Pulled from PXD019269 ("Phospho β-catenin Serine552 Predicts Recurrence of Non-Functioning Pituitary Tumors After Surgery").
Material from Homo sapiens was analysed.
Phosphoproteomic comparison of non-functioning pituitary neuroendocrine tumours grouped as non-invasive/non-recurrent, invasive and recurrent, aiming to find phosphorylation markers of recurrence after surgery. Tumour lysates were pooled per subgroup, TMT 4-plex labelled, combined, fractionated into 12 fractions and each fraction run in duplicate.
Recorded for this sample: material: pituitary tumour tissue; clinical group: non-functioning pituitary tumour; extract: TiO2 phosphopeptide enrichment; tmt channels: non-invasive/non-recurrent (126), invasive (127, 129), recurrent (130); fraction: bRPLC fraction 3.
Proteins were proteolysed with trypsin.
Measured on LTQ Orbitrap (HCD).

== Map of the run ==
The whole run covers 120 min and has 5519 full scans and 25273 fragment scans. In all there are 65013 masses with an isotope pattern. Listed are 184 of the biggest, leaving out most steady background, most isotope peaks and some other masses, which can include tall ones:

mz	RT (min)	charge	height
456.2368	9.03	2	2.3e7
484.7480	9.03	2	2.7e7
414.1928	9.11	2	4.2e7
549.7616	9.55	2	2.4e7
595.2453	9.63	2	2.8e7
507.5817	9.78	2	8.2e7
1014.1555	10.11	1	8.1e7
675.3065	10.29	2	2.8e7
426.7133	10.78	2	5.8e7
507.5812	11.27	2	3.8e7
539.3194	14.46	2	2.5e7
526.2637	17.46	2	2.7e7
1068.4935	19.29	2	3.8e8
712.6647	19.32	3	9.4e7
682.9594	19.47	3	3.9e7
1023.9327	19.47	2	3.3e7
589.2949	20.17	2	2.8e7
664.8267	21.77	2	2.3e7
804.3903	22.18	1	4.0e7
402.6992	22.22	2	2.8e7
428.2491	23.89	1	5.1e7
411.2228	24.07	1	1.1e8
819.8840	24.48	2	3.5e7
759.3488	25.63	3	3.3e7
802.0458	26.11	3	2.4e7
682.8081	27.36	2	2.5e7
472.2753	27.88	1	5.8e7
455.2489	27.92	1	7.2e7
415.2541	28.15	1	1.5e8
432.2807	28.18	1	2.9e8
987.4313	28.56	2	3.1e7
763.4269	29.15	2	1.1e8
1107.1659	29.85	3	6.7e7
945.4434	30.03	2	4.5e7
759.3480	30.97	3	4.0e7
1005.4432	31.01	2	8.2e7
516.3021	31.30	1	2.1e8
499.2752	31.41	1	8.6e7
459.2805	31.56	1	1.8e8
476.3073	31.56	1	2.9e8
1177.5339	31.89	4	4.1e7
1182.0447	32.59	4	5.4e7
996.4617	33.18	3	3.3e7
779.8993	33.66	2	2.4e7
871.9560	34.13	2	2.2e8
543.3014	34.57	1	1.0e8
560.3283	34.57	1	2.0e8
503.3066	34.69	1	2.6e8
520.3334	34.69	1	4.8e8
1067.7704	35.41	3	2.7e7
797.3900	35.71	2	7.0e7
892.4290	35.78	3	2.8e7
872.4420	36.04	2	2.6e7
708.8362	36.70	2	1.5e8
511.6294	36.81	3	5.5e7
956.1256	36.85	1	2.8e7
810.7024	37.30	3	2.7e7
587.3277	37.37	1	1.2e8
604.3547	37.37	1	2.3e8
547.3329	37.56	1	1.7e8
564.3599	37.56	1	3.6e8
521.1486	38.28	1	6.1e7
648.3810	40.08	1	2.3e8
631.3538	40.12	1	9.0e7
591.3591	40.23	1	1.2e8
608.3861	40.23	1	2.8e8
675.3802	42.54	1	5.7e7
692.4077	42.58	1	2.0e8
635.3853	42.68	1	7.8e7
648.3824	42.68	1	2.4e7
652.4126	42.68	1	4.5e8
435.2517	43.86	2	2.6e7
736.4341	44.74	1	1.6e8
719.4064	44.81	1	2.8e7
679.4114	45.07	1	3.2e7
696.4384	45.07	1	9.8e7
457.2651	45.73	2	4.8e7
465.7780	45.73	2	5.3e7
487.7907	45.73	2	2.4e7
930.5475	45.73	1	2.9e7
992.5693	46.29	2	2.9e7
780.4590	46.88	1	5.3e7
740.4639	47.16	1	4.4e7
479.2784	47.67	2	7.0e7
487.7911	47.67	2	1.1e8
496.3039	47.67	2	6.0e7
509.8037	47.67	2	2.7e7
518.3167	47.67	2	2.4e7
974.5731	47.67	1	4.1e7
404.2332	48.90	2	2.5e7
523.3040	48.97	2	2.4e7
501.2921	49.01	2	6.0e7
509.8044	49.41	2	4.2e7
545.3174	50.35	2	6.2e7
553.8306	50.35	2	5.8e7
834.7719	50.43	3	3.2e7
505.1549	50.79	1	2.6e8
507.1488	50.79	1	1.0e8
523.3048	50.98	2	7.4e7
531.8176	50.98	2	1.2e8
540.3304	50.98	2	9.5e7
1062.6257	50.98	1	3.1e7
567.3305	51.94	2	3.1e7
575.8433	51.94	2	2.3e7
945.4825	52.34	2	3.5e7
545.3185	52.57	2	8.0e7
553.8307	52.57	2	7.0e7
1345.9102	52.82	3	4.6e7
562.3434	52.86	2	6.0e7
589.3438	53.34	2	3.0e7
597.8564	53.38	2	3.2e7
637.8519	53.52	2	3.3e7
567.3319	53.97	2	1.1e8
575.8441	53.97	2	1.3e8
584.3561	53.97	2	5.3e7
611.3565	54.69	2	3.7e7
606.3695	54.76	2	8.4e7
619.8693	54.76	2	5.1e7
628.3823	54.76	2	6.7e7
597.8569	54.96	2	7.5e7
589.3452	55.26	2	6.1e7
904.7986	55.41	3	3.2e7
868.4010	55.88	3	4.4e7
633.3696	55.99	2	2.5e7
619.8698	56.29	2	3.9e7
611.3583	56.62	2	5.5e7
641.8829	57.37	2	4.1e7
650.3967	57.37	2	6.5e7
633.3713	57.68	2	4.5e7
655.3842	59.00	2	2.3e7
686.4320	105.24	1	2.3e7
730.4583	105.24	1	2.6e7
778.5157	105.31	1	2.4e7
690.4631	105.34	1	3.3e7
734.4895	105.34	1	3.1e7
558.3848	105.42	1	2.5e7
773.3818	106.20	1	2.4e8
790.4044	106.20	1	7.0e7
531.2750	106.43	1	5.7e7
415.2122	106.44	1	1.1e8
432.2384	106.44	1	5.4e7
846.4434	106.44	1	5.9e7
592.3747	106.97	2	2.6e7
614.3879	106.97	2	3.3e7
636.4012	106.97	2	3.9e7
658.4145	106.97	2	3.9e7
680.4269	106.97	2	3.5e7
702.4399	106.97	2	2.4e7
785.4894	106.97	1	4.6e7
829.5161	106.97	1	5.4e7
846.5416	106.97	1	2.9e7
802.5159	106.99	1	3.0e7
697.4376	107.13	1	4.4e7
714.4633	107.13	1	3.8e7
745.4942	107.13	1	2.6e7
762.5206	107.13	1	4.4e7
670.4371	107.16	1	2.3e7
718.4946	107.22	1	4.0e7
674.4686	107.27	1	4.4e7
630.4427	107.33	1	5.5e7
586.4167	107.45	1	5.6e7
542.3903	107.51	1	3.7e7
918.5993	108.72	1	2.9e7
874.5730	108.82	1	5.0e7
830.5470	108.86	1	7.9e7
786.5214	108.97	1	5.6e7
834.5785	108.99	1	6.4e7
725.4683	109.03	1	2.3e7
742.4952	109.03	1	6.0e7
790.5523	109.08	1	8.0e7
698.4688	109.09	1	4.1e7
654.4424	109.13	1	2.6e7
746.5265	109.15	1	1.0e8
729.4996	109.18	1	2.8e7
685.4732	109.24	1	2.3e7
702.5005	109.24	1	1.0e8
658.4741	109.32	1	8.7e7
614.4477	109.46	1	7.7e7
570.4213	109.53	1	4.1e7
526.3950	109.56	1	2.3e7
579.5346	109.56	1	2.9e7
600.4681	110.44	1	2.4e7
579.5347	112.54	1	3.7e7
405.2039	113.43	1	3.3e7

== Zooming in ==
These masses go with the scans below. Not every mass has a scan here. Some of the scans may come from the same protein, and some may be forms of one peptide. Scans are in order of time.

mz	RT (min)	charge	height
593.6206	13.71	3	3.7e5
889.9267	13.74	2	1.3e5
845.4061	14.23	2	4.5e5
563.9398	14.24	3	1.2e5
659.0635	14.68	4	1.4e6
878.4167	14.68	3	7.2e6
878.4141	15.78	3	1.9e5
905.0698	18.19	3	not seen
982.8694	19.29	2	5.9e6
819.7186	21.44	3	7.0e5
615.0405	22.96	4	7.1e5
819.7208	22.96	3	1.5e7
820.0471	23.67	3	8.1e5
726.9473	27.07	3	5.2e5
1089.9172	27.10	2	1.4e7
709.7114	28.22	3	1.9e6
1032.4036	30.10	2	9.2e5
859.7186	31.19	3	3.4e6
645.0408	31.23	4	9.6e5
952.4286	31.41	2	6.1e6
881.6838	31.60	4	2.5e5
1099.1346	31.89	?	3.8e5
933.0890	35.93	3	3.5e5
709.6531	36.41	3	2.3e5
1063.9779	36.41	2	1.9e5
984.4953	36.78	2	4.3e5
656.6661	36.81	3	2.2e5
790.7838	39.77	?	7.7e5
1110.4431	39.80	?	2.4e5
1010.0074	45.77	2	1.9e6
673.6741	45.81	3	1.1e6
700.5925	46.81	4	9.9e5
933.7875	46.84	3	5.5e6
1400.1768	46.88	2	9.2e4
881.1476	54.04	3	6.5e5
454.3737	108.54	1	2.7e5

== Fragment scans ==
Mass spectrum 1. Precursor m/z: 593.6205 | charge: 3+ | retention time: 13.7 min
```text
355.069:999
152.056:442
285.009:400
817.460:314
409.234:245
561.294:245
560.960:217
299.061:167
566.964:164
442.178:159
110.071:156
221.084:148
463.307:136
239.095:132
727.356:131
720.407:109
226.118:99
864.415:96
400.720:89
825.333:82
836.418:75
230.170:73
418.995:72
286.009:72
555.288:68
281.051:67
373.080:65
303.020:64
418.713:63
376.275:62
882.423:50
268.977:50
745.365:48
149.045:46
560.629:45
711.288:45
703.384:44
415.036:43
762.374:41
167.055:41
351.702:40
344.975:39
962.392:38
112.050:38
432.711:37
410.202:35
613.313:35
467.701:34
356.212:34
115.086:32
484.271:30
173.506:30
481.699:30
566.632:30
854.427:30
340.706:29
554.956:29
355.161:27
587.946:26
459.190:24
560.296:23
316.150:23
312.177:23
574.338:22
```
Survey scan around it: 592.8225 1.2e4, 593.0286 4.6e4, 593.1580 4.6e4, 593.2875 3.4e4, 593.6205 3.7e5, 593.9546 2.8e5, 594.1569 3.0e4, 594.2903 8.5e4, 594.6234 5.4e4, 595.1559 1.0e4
Fragment assignments: 376.275 y1; 463.307 y2; 720.407 y4; 817.460 y5; 409.234 y5^2; 711.288 b4; 825.333 b5; 962.392 b6; 481.699 b6^2; 574.338 y3-18; 703.384 y4-17; 351.702 y4-18^2; 400.720 y5-17^2; 356.212 b2-98; 484.271 b3-98; 613.313 b4-98; 727.356 b5-98; 864.415 b6-98; 432.711 b6-98^2; 560.960 parent-98^3; 587.946 parent-17^3; 355.161 internal PQE; 110.071 immonium H; 230.170 whole tag; 561.294 parent-98^3 13C
Call: [+229.1629]-GS[+79.9663]QENHPQESK[+229.1629] (prob. 99%)

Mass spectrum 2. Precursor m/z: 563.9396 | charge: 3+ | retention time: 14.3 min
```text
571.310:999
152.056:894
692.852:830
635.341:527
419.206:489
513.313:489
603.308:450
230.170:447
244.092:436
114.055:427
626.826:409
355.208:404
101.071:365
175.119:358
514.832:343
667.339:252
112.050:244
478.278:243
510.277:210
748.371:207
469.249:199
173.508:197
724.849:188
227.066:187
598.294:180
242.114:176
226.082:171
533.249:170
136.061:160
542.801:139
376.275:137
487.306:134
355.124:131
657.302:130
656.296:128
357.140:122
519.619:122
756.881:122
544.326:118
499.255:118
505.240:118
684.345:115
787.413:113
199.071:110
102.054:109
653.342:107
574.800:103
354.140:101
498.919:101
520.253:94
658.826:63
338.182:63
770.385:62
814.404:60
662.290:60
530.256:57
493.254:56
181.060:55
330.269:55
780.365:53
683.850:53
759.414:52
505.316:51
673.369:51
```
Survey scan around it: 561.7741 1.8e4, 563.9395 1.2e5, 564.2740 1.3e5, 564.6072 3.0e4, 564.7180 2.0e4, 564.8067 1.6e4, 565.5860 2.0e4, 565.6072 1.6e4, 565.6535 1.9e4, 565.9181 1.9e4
Fragment assignments: 175.119 y1; 419.206 y3; 533.249 y4; 662.290 y5; 510.277 y6^2; 574.800 y7^2; 603.308 y8^2; 667.339 y9^2; 724.849 y10^2; 114.055 b1; 242.114 b2; 357.140 b3; 355.208 y3-64; 469.249 y4-64; 598.294 y5-64; 478.278 y6-64^2; 542.801 y7-64^2; 571.310 y8-64^2; 635.341 y9-64^2; 658.826 y9-17^2; 692.852 y10-64^2; 780.365 y11-17^2; 544.326 internal GEK[+229.1629]; 673.369 internal GEK[+229.1629]E; 101.071 immonium Q; 102.054 immonium E; 230.170 whole tag
Call: [+42.0106]-AQDQGEK[+229.1629]ENPM[+15.9949]R (prob. 99%)

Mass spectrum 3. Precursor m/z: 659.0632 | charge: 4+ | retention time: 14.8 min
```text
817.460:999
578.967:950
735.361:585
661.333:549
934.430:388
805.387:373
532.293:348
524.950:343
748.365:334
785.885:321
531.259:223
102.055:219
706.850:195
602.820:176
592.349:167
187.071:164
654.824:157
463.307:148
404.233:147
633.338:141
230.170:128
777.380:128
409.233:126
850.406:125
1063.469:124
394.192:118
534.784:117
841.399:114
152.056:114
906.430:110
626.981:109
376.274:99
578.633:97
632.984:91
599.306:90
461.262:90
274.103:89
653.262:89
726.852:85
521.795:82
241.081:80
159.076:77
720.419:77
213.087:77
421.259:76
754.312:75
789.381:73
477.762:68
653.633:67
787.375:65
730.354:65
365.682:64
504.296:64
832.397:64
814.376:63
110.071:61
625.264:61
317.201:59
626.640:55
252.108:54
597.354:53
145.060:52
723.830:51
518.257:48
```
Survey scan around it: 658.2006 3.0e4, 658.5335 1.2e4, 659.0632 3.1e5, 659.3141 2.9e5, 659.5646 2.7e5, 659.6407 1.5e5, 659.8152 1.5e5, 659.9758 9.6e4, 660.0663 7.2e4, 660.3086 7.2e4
Relative to scan 1, this peptide measures about 854.38 Da heavier. The peaks in common include that scan's y1, y2, y5 and y5^2.
Fragment assignments: 376.274 y1; 463.307 y2; 592.349 y3; 817.460 y5; 409.233 y5^2; 477.762 y6^2; 534.784 y7^2; 599.306 y8^2; 706.850 y10^2; 735.361 y11^2; 785.885 y12^2; 850.406 y13^2; 317.201 b1; 404.233 b2; 532.293 b3; 661.333 b4; 748.365 b5; 805.387 b6; 934.430 b7; 1063.469 b8; 654.824 y9-17^2; 726.852 y11-17^2; 841.399 y13-18^2; 730.354 b5-18; 787.375 b6-18; 504.296 a3; 633.338 a4; 906.430 a7; 145.060 internal SG; 159.076 internal TG; 187.071 internal GE; 252.108 internal NH; 274.103 internal ESG; 102.055 immonium E; 110.071 immonium H; 230.170 whole tag
Call: [+229.1629]-SSQESGEETGSQENHPQESK[+229.1629] (prob. 99%)

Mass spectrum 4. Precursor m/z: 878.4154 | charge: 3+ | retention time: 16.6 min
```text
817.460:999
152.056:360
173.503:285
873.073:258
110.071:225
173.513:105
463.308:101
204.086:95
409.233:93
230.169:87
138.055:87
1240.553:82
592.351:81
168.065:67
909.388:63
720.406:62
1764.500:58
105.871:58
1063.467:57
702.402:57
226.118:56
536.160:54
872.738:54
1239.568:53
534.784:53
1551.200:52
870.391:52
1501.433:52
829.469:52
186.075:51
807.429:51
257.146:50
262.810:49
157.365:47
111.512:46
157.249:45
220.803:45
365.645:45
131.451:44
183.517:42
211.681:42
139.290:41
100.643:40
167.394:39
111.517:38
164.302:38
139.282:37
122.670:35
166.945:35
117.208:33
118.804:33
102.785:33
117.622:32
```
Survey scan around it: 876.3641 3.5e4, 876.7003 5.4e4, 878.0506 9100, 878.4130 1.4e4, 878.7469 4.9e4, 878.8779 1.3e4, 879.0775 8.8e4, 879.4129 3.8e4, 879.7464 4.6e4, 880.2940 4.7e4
The same neutral mass as scan 3, at another charge, but 2 min later. Recurring here: that scan's b8, y2, y3, y5, y5^2 and y7^2.
Fragment assignments: 463.308 y2; 592.351 y3; 720.406 y4; 817.460 y5; 409.233 y5^2; 534.784 y7^2; 1063.467 b8; 702.402 y4-18; 872.738 parent-17^3; 110.071 immonium H; 230.169 whole tag
Call: [+229.1629]-SSQESGEETGSQENHPQESK[+229.1629] (prob. 90%)

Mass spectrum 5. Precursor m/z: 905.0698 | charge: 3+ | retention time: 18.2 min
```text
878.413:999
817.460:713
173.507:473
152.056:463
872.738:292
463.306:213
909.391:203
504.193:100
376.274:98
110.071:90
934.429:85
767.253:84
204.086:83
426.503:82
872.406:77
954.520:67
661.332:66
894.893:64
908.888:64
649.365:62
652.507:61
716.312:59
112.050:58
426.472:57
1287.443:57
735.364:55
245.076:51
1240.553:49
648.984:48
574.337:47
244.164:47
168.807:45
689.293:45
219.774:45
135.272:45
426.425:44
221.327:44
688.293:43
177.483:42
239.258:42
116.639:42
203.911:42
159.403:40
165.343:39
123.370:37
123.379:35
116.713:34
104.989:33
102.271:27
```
Compared with scan 3, the neutral mass is about 79.96 Da heavier. Recurring here: scan 3's b4, b7, y1, y2, y5 and y11^2.
Fragment assignments: 376.274 y1; 463.306 y2; 817.460 y5; 954.520 y6; 735.364 y11^2; 661.332 b4; 934.429 b7; 574.337 y3-18; 872.406 parent-98^3; 110.071 immonium H
Call: [+229.1629]-SSQESGEET[+79.9663]GSQENHPQESK[+229.1629] (prob. 50%); else [+229.1629]-SSQESGEETGS[+79.9663]QENHPQESK[+229.1629] (prob. 30%); else [+229.1629]-SSQES[+79.9663]GEETGSQENHPQESK[+229.1629] (prob. 10%)
The doubt is over which residue is modified.

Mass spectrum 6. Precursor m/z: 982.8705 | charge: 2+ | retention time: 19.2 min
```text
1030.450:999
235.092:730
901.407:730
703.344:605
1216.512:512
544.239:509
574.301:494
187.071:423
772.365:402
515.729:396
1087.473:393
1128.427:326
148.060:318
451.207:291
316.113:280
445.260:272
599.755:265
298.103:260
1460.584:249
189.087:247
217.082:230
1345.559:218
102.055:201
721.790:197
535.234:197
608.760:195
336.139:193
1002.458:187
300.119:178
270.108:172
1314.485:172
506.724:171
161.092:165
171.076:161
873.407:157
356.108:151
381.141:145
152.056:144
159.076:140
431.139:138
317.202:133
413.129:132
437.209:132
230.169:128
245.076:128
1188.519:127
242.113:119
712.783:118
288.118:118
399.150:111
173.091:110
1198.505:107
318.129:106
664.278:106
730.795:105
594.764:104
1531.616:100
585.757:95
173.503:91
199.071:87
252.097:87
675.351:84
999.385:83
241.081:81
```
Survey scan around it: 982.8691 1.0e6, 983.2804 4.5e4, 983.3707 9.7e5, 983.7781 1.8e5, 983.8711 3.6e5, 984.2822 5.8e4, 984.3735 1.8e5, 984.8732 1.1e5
Fragment assignments: 148.060 y1; 235.092 y2; 336.139 y3; 317.202 b1; 445.260 b2; 574.301 b3; 703.344 b4; 999.385 b6; 1128.427 b7; 1314.485 b9; 217.082 y2-18; 318.129 y3-18; 772.365 b5-98; 901.407 b6-98; 1030.450 b7-98; 1087.473 b8-98; 1216.512 b9-98; 1345.559 b10-98; 1460.584 b11-98; 1531.616 b12-98; 675.351 a4; 159.076 internal EG-28; 161.092 internal TS-28; 171.076 internal TS-18; 173.091 internal AT; 187.071 internal EG; 189.087 internal TS; 245.076 internal ED; 270.108 internal DAT-18; 288.118 internal DAT; 298.103 internal EEG-18; 316.113 internal EEG; 431.139 internal GEED; 102.055 immonium E; 230.169 whole tag
Call: [+229.1629]-SQEES[+79.9663]EEGEEDATSE (prob. 99%)

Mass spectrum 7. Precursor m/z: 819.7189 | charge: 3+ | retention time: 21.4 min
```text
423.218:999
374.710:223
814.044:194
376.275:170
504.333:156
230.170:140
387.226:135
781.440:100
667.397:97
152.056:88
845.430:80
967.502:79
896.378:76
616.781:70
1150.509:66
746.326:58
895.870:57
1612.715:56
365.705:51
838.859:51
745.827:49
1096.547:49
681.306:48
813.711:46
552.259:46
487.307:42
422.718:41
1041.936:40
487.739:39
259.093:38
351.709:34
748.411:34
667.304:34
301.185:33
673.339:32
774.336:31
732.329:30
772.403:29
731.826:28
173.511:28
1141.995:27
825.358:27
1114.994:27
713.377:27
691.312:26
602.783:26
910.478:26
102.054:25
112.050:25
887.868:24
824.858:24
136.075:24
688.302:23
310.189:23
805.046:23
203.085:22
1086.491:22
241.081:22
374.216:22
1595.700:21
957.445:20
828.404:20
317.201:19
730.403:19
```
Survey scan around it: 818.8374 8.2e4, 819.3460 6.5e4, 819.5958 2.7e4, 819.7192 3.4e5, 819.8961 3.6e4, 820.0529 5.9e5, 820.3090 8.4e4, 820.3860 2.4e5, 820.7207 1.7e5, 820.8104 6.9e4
Fragment assignments: 376.275 y1; 504.333 y2; 667.397 y3; 781.440 y4; 910.478 y5; 967.502 y6; 1096.547 y7; 1612.715 y11; 317.201 b1; 301.185 b3^2; 730.403 b4; 365.705 b4^2; 845.430 b5; 423.218 b5^2; 487.739 b6^2; 552.259 b7^2; 616.781 b8^2; 681.306 b9^2; 745.827 b10^2; 774.336 b11^2; 838.859 b12^2; 895.870 b13^2; 487.307 y2-17; 1595.700 y11-17; 713.377 b4-17; 828.404 b5-17; 957.445 b6-17; 1086.491 b7-17; 813.711 parent-18^3; 814.044 parent-17^3; 241.081 internal EE-18; 259.093 internal EE; 102.054 immonium E; 136.075 immonium Y; 230.170 whole tag; 746.326 b10^2 13C; 896.378 b13^2 13C
Call: [+229.1629]-SQREDEEEEEGENYQK[+229.1629] (prob. 99%)

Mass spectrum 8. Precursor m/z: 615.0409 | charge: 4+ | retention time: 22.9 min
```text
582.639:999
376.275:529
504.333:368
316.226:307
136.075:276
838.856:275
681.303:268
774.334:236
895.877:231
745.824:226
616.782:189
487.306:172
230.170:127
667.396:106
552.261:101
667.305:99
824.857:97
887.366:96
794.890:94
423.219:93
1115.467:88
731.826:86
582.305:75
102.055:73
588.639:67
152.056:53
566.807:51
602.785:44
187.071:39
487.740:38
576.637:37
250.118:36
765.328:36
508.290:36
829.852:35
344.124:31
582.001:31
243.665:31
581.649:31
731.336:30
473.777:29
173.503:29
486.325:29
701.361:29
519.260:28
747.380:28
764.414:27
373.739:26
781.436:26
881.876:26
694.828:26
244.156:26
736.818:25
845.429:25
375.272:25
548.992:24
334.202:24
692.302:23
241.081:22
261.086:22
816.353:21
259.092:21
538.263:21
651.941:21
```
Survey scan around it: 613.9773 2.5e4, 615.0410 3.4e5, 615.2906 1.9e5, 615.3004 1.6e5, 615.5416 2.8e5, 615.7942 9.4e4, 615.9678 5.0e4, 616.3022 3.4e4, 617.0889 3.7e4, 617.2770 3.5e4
Same neutral mass as scan 7, at another charge. Shared peaks include scan 7's b10^2, b11^2, b12^2, b13^2, y1, y2, y3 and y4.
Fragment assignments: 376.275 y1; 504.333 y2; 667.396 y3; 334.202 y3^2; 781.436 y4; 845.429 b5; 423.219 b5^2; 487.740 b6^2; 552.261 b7^2; 616.782 b8^2; 681.303 b9^2; 745.824 b10^2; 774.334 b11^2; 838.856 b12^2; 895.877 b13^2; 486.325 y2-18; 487.306 y2-17; 244.156 y2-17^2; 764.414 y4-17; 736.818 b10-18^2; 765.328 b11-18^2; 829.852 b12-18^2; 887.366 b13-17^2; 187.071 internal EG; 241.081 internal EE-18; 259.092 internal EE; 102.055 immonium E; 136.075 immonium Y; 230.170 whole tag
Call: [+229.1629]-SQREDEEEEEGENYQK[+229.1629] (prob. 99%)

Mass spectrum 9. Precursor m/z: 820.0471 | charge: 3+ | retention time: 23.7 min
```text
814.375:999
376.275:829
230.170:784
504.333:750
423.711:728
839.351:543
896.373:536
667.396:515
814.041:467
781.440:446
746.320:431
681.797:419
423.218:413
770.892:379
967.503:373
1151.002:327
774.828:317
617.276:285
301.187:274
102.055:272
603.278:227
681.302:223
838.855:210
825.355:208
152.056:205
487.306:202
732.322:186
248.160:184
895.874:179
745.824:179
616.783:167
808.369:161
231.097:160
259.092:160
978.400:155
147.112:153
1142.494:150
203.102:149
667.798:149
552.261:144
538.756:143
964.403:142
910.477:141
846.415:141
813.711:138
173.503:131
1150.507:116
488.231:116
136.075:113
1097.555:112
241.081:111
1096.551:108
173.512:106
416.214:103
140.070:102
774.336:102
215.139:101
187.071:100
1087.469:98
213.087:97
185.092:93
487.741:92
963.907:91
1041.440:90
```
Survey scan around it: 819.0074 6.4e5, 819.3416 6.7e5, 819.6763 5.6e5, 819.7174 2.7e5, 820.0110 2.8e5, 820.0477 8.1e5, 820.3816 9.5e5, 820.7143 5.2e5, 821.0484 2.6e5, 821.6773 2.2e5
Compared with scan 7, the neutral mass is about 0.98 Da heavier. The peaks in common include that scan's y1, y2, y3, y4, y5, y6 and y7. Shifted by that mass, divided by the ion's charge: that scan's b5 to 846.415, b5^2 to 423.711, b6^2 to 488.231, b8^2 to 617.276, b9^2 to 681.797.
Fragment assignments: 376.275 y1; 504.333 y2; 667.396 y3; 781.440 y4; 910.477 y5; 967.503 y6; 1096.551 y7; 846.415 b5; 423.711 b5^2; 488.231 b6^2; 617.276 b8^2; 681.797 b9^2; 746.320 b10^2; 774.828 b11^2; 839.351 b12^2; 896.373 b13^2; 487.306 y2-17; 1087.469 b7-17; 814.041 parent-18^3; 814.375 parent-17^3; 187.071 internal EG; 231.097 internal EE-28; 241.081 internal EE-18; 259.092 internal EE; 102.055 immonium E; 136.075 immonium Y; 230.170 whole tag; 1097.555 y7 13C
Call: [+229.1629]-SQ[+0.9840]REDEEEEEGENYQK[+229.1629] (prob. 80%); else none of these (prob. 20%)

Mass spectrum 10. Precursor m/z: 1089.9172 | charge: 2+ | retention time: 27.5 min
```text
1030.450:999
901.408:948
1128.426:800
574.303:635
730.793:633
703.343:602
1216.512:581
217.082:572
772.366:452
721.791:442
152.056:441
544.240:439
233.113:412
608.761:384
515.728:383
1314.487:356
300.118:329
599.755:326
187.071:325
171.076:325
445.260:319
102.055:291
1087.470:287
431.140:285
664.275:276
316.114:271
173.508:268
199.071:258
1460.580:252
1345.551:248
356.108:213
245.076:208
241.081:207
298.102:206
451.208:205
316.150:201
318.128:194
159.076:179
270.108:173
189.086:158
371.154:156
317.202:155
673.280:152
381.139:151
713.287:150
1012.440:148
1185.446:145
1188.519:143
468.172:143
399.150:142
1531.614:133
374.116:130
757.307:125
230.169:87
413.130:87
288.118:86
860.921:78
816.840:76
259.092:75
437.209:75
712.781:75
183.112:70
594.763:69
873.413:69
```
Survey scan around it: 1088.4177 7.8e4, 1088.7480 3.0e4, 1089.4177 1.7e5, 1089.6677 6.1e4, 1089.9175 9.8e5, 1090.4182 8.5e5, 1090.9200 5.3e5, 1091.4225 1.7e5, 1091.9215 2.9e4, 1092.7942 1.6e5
Relative to scan 6, this peptide measures about 214.09 Da heavier. The peaks in common include scan 6's b1, b2, b3, b4, b7 and b9.
Fragment assignments: 233.113 y2; 317.202 b1; 445.260 b2; 574.303 b3; 703.343 b4; 1128.426 b7; 1185.446 b8; 1314.487 b9; 772.366 b5-98; 901.408 b6-98; 1030.450 b7-98; 1087.470 b8-98; 1216.512 b9-98; 1345.551 b10-98; 1460.580 b11-98; 1531.614 b12-98; 159.076 internal EG-28; 171.076 internal TS-18; 187.071 internal EG; 189.086 internal TS; 199.071 internal SE-18; 217.082 internal SE; 241.081 internal EE-18; 245.076 internal ED; 259.092 internal EE; 270.108 internal DAT-18; 288.118 internal DAT; 298.102 internal EEG-18; 300.118 internal TSE-18; 316.114 internal EEG; 316.150 internal SEV; 318.128 internal TSE; 356.108 internal EED-18; 374.116 internal EED; 431.140 internal GEED; 102.055 immonium E; 230.169 whole tag
Call: [+229.1629]-SQEES[+79.9663]EEGEEDATSEVD (prob. 99%)

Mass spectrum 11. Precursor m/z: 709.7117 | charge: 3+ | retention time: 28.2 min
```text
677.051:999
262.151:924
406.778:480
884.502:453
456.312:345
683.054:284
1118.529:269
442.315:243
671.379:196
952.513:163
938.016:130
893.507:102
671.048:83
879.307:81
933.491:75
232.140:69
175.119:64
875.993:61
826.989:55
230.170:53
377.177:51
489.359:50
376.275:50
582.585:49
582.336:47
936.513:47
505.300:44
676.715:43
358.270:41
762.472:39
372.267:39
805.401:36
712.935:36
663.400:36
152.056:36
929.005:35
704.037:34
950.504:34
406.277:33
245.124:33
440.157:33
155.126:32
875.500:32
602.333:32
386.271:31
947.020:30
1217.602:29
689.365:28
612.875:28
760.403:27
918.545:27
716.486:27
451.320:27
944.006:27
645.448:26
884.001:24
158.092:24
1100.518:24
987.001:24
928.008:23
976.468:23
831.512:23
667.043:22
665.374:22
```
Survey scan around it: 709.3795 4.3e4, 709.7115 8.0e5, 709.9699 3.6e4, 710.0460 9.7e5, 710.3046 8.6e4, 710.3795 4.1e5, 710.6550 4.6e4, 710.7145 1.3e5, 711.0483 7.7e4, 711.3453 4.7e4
Fragment assignments: 175.119 y1; 262.151 y2; 377.177 y3; 805.401 y7; 1118.529 y10; 1217.602 y11; 386.271 b1; 372.267 b2^2; 505.300 b4^2; 933.491 b12^2; 158.092 y1-17; 245.124 y2-17; 1100.518 y10-18; 893.507 b3-17; 406.778 b3-98^2; 456.312 b4-98^2; 612.875 b7-98^2; 663.400 b8-98^2; 712.935 b9-98^2; 762.472 b10-98^2; 826.989 b11-98^2; 884.502 b12-98^2; 677.051 parent-98^3; 704.037 parent-17^3; 230.170 whole tag
Call: [+229.1629]-RK[+229.1629]S[+79.9663]VPSETVVEDSR (prob. 99%)

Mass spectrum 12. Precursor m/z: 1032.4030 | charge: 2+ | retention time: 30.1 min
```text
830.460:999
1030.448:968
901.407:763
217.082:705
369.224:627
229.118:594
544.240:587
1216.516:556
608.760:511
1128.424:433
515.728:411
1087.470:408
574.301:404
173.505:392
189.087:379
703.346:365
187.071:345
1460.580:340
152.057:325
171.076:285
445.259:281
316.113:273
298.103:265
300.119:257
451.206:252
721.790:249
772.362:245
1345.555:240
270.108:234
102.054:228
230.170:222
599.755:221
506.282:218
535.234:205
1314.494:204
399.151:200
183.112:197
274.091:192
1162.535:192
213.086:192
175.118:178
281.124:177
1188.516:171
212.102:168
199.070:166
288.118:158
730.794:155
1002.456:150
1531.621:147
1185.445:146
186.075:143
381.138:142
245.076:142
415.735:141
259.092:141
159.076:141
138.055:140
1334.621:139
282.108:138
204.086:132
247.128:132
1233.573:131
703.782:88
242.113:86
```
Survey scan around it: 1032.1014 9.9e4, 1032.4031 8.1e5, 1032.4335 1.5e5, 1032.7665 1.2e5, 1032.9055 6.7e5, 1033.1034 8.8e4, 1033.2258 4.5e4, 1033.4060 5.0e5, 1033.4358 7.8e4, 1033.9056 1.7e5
Against scan 6, the neutral mass is about 99.06 Da heavier. Recurring here: scan 6's b2, b3, b4, b7 and b9. Shifted by that mass: that scan's y1 to 247.128 (y2 here).
Fragment assignments: 247.128 y2; 445.259 b2; 574.301 b3; 703.346 b4; 1128.424 b7; 1185.445 b8; 1314.494 b9; 229.118 y2-18; 772.362 b5-98; 901.407 b6-98; 1030.448 b7-98; 1087.470 b8-98; 1216.516 b9-98; 1345.555 b10-98; 1460.580 b11-98; 1531.621 b12-98; 270.108 internal DAT-18; 288.118 internal DAT; 298.103 internal EEG-18; 316.113 internal EEG; 102.054 immonium E; 230.170 whole tag
Call: [+229.1629]-SQEES[+79.9663]EEGEEDATSEV (prob. 99%)

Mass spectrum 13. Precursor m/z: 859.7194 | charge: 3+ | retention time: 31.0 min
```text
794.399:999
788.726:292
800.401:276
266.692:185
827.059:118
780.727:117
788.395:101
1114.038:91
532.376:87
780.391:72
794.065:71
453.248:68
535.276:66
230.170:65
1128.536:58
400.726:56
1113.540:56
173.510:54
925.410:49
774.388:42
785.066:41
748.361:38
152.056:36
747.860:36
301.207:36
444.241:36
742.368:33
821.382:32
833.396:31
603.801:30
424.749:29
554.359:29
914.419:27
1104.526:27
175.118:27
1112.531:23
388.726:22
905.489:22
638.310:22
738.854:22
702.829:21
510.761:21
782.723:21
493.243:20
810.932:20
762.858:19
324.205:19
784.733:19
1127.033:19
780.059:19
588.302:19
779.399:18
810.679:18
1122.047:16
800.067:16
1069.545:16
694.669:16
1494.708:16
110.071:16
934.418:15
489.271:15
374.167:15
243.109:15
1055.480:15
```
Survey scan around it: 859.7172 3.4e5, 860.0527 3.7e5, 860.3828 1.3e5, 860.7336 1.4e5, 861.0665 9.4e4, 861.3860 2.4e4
Fragment assignments: 175.118 y1; 532.376 y2; 266.692 y2^2; 324.205 y3^2; 388.726 y4^2; 905.489 y5; 453.248 y5^2; 510.761 y6^2; 603.801 y7^2; 301.207 b1; 554.359 b3; 444.241 y5-18^2; 638.310 y8-98^2; 702.829 y9-98^2; 424.749 b6-98^2; 489.271 b7-98^2; 827.059 parent-98^3; 230.170 whole tag
Call: [+229.1629]-APRPQS[+79.9663]EES[+79.9663]WDEEDK[+229.1629]R (prob. 99%)

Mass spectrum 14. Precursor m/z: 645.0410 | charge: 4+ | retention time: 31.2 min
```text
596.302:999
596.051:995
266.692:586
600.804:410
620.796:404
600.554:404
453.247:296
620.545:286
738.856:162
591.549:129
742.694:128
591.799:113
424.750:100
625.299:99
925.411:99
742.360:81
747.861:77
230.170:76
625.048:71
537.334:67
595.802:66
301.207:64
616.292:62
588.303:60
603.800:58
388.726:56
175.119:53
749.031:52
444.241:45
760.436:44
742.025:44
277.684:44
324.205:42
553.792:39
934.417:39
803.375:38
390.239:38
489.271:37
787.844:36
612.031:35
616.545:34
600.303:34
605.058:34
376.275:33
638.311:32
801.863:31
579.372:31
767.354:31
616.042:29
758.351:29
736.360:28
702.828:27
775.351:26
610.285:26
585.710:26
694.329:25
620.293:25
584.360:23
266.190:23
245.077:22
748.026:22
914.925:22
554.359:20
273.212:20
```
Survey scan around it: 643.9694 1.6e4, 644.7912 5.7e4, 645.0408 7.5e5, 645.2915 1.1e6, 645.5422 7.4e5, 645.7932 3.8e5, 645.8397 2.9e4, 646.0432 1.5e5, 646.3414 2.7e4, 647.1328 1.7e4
Same neutral mass as scan 13, at another charge and at about the same time. The peaks in common include that scan's b1, b3, y1, y2^2, y3^2, y4^2, y5^2 and y7^2.
Fragment assignments: 175.119 y1; 266.692 y2^2; 324.205 y3^2; 388.726 y4^2; 453.247 y5^2; 603.800 y7^2; 301.207 b1; 554.359 b3; 277.684 b3^2; 390.239 b5^2; 444.241 y5-18^2; 638.311 y8-98^2; 702.828 y9-98^2; 767.354 y10-98^2; 537.334 b3-17; 424.750 b6-98^2; 489.271 b7-98^2; 553.792 b8-98^2; 787.844 b11-98^2; 273.212 a1; 620.545 parent-98^4; 230.170 whole tag; 620.796 parent-98^4 13C
Call: [+229.1629]-APRPQS[+79.9663]EES[+79.9663]WDEEDK[+229.1629]R (prob. 99%)

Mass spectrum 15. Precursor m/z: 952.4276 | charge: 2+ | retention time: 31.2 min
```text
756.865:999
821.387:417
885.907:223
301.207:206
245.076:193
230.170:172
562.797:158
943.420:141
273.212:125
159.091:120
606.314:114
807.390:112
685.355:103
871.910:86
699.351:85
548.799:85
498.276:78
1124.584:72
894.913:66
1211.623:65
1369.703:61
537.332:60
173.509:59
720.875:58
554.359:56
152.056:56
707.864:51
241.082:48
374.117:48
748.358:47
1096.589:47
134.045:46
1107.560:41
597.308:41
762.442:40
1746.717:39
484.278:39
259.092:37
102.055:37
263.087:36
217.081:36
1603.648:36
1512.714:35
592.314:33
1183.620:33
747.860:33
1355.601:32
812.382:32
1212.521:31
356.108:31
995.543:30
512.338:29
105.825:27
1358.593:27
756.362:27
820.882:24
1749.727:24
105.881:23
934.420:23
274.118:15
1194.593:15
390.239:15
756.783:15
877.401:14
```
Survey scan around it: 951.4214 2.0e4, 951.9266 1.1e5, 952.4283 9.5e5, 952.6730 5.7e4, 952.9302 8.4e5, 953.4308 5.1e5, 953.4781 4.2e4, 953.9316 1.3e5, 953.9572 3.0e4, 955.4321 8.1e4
Fragment assignments: 134.045 y1; 263.087 y2; 1603.648 y13; 301.207 b1; 554.359 b3; 995.543 b7; 498.276 b7^2; 1124.584 b8; 562.797 b8^2; 1211.623 b9; 606.314 b9^2; 699.351 b10^2; 1512.714 b11; 756.865 b11^2; 821.387 b12^2; 885.907 b13^2; 245.076 y2-18; 374.117 y3-18; 537.332 b3-17; 762.442 b5-17; 1107.560 b8-17; 1194.593 b9-17; 597.308 b9-18^2; 747.860 b11-18^2; 748.358 b11-17^2; 812.382 b12-18^2; 877.401 b13-17^2; 273.212 a1; 1096.589 a8; 1183.620 a9; 943.420 parent-18^2; 217.081 internal SE; 241.082 internal EE-18; 259.092 internal EE; 274.118 internal SW; 102.055 immonium E; 159.091 immonium W; 230.170 whole tag
Call: [+229.1629]-APRPQSEESWDEED (prob. 99%)

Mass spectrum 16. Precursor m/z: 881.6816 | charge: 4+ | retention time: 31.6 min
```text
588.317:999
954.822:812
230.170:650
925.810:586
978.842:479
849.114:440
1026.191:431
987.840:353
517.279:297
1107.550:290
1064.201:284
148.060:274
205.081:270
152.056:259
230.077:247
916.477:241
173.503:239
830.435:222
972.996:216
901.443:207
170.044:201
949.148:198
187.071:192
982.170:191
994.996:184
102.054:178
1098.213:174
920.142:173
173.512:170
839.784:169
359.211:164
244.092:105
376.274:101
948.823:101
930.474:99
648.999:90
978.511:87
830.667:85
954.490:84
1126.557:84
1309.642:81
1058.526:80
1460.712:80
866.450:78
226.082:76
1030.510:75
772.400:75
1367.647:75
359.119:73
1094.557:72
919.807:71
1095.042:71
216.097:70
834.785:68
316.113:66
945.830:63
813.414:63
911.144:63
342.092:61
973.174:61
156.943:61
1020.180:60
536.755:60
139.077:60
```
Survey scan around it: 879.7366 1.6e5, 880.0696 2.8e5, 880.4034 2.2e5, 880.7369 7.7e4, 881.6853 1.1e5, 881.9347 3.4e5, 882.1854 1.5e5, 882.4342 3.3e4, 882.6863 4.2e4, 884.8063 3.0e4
Fragment assignments: 148.060 y1; 205.081 y2; 359.211 b1; 517.279 b3; 588.317 b4; 772.400 b6; 901.443 b7; 830.435 b12^2; 930.474 b14^2; 994.996 b15^2; 1030.510 b16^2; 849.114 b18^3; 925.810 b20^3; 954.822 b21^3; 987.840 b22^3; 1026.191 b23^3; 1064.201 b24^3; 187.071 y2-18; 316.113 y3-18; 1367.647 y21-18^2; 216.097 internal EN-28; 226.082 internal EN-18; 230.077 internal DN; 244.092 internal EN; 359.119 internal DNE; 102.054 immonium E; 230.170 whole tag
Call: [+229.1629]-EGTAPSENGETK[+229.1629]AEEAQK[+229.1629]TESVDNEGE (prob. 99%)

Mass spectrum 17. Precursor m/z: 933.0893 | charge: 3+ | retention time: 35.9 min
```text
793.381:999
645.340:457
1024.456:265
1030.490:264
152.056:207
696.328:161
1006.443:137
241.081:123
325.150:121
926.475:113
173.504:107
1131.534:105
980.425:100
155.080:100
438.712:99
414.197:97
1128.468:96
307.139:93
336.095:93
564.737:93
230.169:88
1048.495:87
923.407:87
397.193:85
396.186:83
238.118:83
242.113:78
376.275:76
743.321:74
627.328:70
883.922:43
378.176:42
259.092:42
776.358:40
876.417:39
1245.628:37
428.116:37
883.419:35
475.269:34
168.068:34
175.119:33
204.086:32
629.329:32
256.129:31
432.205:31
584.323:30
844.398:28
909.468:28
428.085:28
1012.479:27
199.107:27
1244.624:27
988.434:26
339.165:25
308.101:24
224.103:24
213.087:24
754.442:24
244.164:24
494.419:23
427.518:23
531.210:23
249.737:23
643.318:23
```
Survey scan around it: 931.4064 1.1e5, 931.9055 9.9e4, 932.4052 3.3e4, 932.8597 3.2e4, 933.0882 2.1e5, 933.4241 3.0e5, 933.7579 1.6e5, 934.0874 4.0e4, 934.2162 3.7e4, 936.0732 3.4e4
Fragment assignments: 175.119 y1; 696.328 y6; 793.381 y7; 397.193 y7^2; 1128.468 y10; 564.737 y10^2; 475.269 b3; 743.321 b5; 776.358 y7-17; 876.417 y8-98; 438.712 y8-98^2; 1030.490 y10-98; 1131.534 y11-98; 1244.624 y12-98; 645.340 b5-98; 923.407 b7-18; 1024.456 b8-18; 155.080 internal PG; 199.107 internal PT; 224.103 internal PGS-18; 238.118 internal TPG-18; 242.113 internal PGS; 256.129 internal TPG; 336.095 internal PGT[+79.9663]; 414.197 internal PGSTA; 230.169 whole tag; 1245.628 y12-98 13C
Call: [+229.1629]-SGTST[+79.9663]PTTPGSTAITPGT[+79.9663]PPSYSSR (prob. 45%); else [+229.1629]-SGTS[+79.9663]TPTTPGSTAITPGT[+79.9663]PPSYSSR (prob. 45%)
The doubt is over which residue is modified.

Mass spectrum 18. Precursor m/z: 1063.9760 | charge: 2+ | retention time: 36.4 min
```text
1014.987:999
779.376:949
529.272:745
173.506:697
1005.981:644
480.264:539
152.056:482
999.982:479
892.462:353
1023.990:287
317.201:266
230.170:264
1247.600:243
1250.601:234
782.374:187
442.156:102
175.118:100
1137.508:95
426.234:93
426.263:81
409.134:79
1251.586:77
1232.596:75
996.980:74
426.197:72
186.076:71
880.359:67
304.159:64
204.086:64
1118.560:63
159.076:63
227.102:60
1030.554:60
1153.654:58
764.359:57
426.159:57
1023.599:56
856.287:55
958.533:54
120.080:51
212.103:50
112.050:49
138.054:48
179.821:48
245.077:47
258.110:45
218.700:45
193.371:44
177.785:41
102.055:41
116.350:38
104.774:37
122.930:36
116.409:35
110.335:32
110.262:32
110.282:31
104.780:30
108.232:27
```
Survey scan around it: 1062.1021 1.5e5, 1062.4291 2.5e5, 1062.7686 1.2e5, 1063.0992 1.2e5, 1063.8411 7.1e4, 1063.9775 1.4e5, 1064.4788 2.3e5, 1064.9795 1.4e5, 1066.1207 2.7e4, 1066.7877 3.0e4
Fragment assignments: 175.118 y1; 304.159 y2; 529.272 y4; 880.359 y7; 317.201 b1; 480.264 b2; 779.376 b5; 892.462 b6; 1118.560 b8; 1247.600 b9; 782.374 y7-98; 1137.508 y10-98; 1250.601 y11-98; 1014.987 parent-98^2; 227.102 internal PE; 258.110 internal QE; 102.055 immonium E; 230.170 whole tag
Call: [+229.1629]-SYPSDLPEEPSS[+79.9663]PQER (prob. 90%); else [+229.1629]-SYPSDLPEEPS[+79.9663]SPQER (prob. 10%)
The doubt is over which residue is modified.

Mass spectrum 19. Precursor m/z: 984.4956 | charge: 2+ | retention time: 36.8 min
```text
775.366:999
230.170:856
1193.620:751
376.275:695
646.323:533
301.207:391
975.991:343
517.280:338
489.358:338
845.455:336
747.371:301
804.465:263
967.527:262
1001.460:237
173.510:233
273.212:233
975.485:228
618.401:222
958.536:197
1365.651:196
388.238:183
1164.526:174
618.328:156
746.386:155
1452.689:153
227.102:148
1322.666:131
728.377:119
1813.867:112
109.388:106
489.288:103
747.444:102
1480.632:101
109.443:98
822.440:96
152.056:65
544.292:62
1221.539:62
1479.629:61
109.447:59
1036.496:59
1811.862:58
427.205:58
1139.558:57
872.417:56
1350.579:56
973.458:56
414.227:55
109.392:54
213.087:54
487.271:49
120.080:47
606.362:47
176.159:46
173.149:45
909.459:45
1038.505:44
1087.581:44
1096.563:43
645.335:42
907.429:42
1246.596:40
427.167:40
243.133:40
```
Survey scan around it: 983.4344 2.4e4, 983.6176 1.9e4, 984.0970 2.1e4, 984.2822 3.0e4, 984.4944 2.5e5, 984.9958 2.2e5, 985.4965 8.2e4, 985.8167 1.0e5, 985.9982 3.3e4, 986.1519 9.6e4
Fragment assignments: 376.275 y1; 489.358 y2; 618.401 y3; 747.444 y4; 804.465 y5; 967.527 y6; 1096.563 y7; 1193.620 y8; 1322.666 y9; 301.207 b1; 388.238 b2; 517.280 b3; 646.323 b4; 775.366 b5; 872.417 b6; 1001.460 b7; 1164.526 b8; 1221.539 b9; 1350.579 b10; 1479.629 b11; 273.212 a1; 489.288 a3; 618.328 a4; 747.371 a5; 975.485 parent-18^2; 227.102 internal EP; 243.133 internal EI; 230.170 whole tag; 975.991 parent-18^2 13C; 1480.632 b11 13C
Call: [+229.1629]-ASEEEPEYGEEIK[+229.1629] (prob. 99%)

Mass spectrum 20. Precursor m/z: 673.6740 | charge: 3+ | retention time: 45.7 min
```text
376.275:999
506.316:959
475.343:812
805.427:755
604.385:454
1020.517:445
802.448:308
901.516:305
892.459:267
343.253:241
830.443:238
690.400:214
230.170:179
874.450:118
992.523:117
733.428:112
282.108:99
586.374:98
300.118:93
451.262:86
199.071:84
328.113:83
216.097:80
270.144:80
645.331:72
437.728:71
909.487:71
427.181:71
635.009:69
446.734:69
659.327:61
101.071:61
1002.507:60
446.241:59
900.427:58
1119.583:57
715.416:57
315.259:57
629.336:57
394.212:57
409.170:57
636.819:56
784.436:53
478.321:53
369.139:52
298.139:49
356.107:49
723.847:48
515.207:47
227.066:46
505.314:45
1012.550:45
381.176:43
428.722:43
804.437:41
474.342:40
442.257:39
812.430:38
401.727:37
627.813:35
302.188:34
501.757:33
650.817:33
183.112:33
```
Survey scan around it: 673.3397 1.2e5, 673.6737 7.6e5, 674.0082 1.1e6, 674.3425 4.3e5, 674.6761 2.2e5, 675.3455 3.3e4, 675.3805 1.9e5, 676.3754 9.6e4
Fragment assignments: 376.275 y1; 475.343 y2; 604.385 y3; 733.428 y4; 900.427 y5; 343.253 b1; 506.316 b2; 690.400 b4; 805.427 b5; 892.459 b6; 1020.517 b7; 1119.583 b8; 586.374 y3-18; 715.416 y4-18; 802.448 y5-98; 401.727 y5-98^2; 901.516 y6-98; 451.262 y6-98^2; 874.450 b6-18; 1002.507 b7-18; 315.259 a1; 478.321 a2; 992.523 a7; 216.097 internal SQ; 282.108 internal PSD-18; 300.118 internal PSD; 515.207 internal PSDSQ; 101.071 immonium Q; 230.170 whole tag
Call: [+229.1629]-LYPSDSQVS[+79.9663]EEVK[+229.1629] (prob. 99%)

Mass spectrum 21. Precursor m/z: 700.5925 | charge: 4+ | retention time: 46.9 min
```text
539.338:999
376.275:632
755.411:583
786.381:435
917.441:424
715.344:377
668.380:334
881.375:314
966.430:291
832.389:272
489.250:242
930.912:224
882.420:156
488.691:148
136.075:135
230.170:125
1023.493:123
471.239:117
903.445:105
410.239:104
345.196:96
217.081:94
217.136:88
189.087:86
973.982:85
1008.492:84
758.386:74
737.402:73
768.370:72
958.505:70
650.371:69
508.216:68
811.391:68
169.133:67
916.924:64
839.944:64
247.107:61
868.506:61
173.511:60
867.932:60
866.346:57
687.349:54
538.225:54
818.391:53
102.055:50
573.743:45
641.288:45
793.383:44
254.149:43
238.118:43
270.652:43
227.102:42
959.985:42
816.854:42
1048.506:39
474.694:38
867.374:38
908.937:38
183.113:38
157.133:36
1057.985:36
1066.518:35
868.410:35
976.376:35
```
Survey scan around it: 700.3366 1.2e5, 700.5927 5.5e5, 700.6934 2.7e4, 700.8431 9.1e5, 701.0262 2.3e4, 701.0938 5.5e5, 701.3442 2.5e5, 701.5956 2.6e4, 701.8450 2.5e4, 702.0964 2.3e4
Fragment assignments: 376.275 y1; 539.338 y2; 668.380 y3; 755.411 y4; 839.944 y12^2; 345.196 b1; 489.250 b3; 715.344 b5; 786.381 b6; 816.854 b13^2; 881.375 b14^2; 930.912 b15^2; 966.430 b16^2; 650.371 y3-18; 737.402 y4-18; 958.505 y15-98^2; 471.239 b3-18; 768.370 b6-18; 1023.493 b9-98; 832.389 b14-98^2; 917.441 b16-98^2; 973.982 b17-98^2; 687.349 a5; 758.386 a6; 189.087 internal SE-28; 217.081 internal SE; 227.102 internal PE; 641.288 internal PEREE; 102.055 immonium E; 136.075 immonium Y; 230.170 whole tag
Call: [+229.1629]-DGSPEAPAS[+79.9663]PEREEVALSEYK[+229.1629] (prob. 99%)

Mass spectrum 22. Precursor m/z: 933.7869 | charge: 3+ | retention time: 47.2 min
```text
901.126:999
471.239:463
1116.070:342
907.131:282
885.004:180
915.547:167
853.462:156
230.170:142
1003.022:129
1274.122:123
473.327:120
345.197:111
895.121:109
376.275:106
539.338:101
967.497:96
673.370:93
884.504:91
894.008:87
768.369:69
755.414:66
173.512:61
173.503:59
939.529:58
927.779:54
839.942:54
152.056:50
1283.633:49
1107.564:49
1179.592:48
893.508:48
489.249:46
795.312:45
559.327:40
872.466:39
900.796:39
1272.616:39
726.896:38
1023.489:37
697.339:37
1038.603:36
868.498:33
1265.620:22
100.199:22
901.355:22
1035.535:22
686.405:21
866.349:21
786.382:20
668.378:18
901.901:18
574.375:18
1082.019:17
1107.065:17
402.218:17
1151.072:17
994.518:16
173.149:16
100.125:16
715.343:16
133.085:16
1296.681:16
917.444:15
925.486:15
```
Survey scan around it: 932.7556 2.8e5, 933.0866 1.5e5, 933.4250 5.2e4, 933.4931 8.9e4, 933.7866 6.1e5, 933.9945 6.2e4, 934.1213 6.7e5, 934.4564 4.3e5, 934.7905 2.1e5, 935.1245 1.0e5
Same neutral mass as scan 21, in a different charge state and at about the same time. A modification may sit on another residue here, which would move the fragments between the two sites. Recurring here: that scan's b1, y1, y2, y3, y4 and y12^2.
Fragment assignments: 376.275 y1; 539.338 y2; 668.378 y3; 755.414 y4; 868.498 y5; 939.529 y6; 1038.603 y7; 1296.681 y9; 726.896 y10^2; 839.942 y12^2; 967.497 y15^2; 1003.022 y16^2; 1116.070 y18^2; 345.197 b1; 402.218 b2; 795.312 b5; 866.349 b6; 994.518 y16-17^2; 1107.065 y18-18^2; 1107.564 y18-17^2; 471.239 b3-98; 697.339 b5-98; 768.369 b6-98; 1023.489 b9-98; 917.444 b16-98^2; 1082.019 b19-98^2; 901.126 parent-98^3; 927.779 parent-18^3; 230.170 whole tag
Call: [+229.1629]-DGS[+79.9663]PEAPASPEREEVALSEYK[+229.1629] (prob. 99%)

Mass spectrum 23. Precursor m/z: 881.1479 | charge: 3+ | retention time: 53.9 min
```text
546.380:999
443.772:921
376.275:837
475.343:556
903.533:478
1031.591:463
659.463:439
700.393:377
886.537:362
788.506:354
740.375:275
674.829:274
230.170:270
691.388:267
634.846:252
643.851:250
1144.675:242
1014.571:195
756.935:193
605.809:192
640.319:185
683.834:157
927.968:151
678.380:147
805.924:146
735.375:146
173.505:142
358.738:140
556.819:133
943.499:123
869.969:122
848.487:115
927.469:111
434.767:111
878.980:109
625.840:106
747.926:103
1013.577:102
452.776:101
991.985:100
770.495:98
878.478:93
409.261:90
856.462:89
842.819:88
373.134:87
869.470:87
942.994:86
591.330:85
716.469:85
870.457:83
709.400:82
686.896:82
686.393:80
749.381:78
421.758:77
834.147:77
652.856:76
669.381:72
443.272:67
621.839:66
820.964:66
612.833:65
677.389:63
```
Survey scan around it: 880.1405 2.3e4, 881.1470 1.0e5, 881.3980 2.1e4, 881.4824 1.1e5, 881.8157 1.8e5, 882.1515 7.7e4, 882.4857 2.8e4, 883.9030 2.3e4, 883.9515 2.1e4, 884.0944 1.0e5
Fragment assignments: 376.275 y1; 475.343 y2; 546.380 y3; 659.463 y4; 788.506 y5; 903.533 y6; 1031.591 y7; 1144.675 y8; 716.469 b2; 358.738 b2^2; 409.261 b3^2; 605.809 b6^2; 749.381 b9^2; 805.924 b10^2; 927.469 b12^2; 991.985 b13^2; 770.495 y5-18; 1013.577 y7-18; 1014.571 y7-17; 886.537 b4-98; 443.772 b4-98^2; 556.819 b6-98^2; 640.319 b7-18^2; 643.851 b8-98^2; 683.834 b8-18^2; 700.393 b9-98^2; 740.375 b9-18^2; 756.935 b10-98^2; 820.964 b11-98^2; 878.478 b12-98^2; 942.994 b13-98^2; 848.487 parent-98^3; 373.134 internal QDE; 230.170 whole tag; 878.980 b12-98^2 13C; 927.968 b12^2 13C; 943.499 b13-98^2 13C
Call: [+229.1629]-K[+229.1629]ETS[+79.9663]PESSLIQDEIAVK[+229.1629] (prob. 98%)

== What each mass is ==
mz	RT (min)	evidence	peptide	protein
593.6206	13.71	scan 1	[+229.1629]-GS[+79.9663]QENHPQESK[+229.1629]	CHGB
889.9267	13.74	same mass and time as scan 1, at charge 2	[+229.1629]-GS[+79.9663]QENHPQESK[+229.1629]	CHGB
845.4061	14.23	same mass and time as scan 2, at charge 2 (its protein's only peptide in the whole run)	[+42.0106]-AQDQGEK[+229.1629]ENPM[+15.9949]R	RPL11 (rests on one peptide)
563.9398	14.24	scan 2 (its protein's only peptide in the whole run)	[+42.0106]-AQDQGEK[+229.1629]ENPM[+15.9949]R	RPL11 (rests on one peptide)
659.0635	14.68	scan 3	[+229.1629]-SSQESGEETGSQENHPQESK[+229.1629]	CHGB
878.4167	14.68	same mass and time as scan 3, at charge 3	[+229.1629]-SSQESGEETGSQENHPQESK[+229.1629]	CHGB
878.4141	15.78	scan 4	[+229.1629]-SSQESGEETGSQENHPQESK[+229.1629]	CHGB
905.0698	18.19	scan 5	[+229.1629]-SSQESGEET[+79.9663]GSQENHPQESK[+229.1629] (site uncertain)	CHGB
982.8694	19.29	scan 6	[+229.1629]-SQEES[+79.9663]EEGEEDATSE	CHGB
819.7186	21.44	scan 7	[+229.1629]-SQREDEEEEEGENYQK[+229.1629]	CHGB
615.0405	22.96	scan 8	[+229.1629]-SQREDEEEEEGENYQK[+229.1629]	CHGB
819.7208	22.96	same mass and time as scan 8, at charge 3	[+229.1629]-SQREDEEEEEGENYQK[+229.1629]	CHGB
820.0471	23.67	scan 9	[+229.1629]-SQ[+0.9840]REDEEEEEGENYQK[+229.1629] (uncertain)	CHGB, if the peptide is right
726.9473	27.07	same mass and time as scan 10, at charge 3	[+229.1629]-SQEES[+79.9663]EEGEEDATSEVD	CHGB
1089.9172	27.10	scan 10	[+229.1629]-SQEES[+79.9663]EEGEEDATSEVD	CHGB
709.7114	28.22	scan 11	[+229.1629]-RK[+229.1629]S[+79.9663]VPSETVVEDSR	MAP2
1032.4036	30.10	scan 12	[+229.1629]-SQEES[+79.9663]EEGEEDATSEV	CHGB
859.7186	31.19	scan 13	[+229.1629]-APRPQS[+79.9663]EES[+79.9663]WDEEDK[+229.1629]R	CHGB
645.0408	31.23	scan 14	[+229.1629]-APRPQS[+79.9663]EES[+79.9663]WDEEDK[+229.1629]R	CHGB
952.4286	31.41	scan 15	[+229.1629]-APRPQSEESWDEED	CHGB
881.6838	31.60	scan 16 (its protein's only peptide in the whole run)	[+229.1629]-EGTAPSENGETK[+229.1629]AEEAQK[+229.1629]TESVDNEGE	HMGN3 (rests on one peptide)
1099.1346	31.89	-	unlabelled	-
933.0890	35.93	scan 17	[+229.1629]-SGTST[+79.9663]PTTPGSTAITPGT[+79.9663]PPSYSSR (site uncertain)	MAP2
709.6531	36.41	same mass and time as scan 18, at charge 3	[+229.1629]-SYPSDLPEEPSS[+79.9663]PQER (site uncertain)	MAP2
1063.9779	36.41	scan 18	[+229.1629]-SYPSDLPEEPSS[+79.9663]PQER (site uncertain)	MAP2
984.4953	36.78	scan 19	[+229.1629]-ASEEEPEYGEEIK[+229.1629]	CHGB
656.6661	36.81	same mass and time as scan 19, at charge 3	[+229.1629]-ASEEEPEYGEEIK[+229.1629]	CHGB
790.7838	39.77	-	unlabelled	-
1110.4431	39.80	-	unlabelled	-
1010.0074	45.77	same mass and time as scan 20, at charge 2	[+229.1629]-LYPSDSQVS[+79.9663]EEVK[+229.1629]	CHGB
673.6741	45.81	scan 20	[+229.1629]-LYPSDSQVS[+79.9663]EEVK[+229.1629]	CHGB
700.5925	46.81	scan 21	[+229.1629]-DGSPEAPAS[+79.9663]PEREEVALSEYK[+229.1629]	MAP2
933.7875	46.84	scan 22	[+229.1629]-DGS[+79.9663]PEAPASPEREEVALSEYK[+229.1629]	MAP2
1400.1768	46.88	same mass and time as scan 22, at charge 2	[+229.1629]-DGS[+79.9663]PEAPASPEREEVALSEYK[+229.1629]	MAP2
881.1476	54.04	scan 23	[+229.1629]-K[+229.1629]ETS[+79.9663]PESSLIQDEIAVK[+229.1629]	MAP2
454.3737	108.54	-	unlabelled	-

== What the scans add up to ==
- Scans 1, 3, 4, 5, 6, 7, 8, 10, 12, 13, 14, 15, 19 and 20: 10 peptides of Secretogranin-1 (CHGB, P05060). These scans cover residues 141-153, 160-175, 235-254, 259-275, 334-346 and 372-387 of its 677 residues. Scan 9 may belong here too.
- Scans 11, 17, 18, 21, 22 and 23: 5 peptides of Microtubule-associated protein 2 (MAP2, P11137). These scans cover residues 643-658, 831-844, 1152-1168, 1345-1365 and 1588-1612 of its 1827 residues.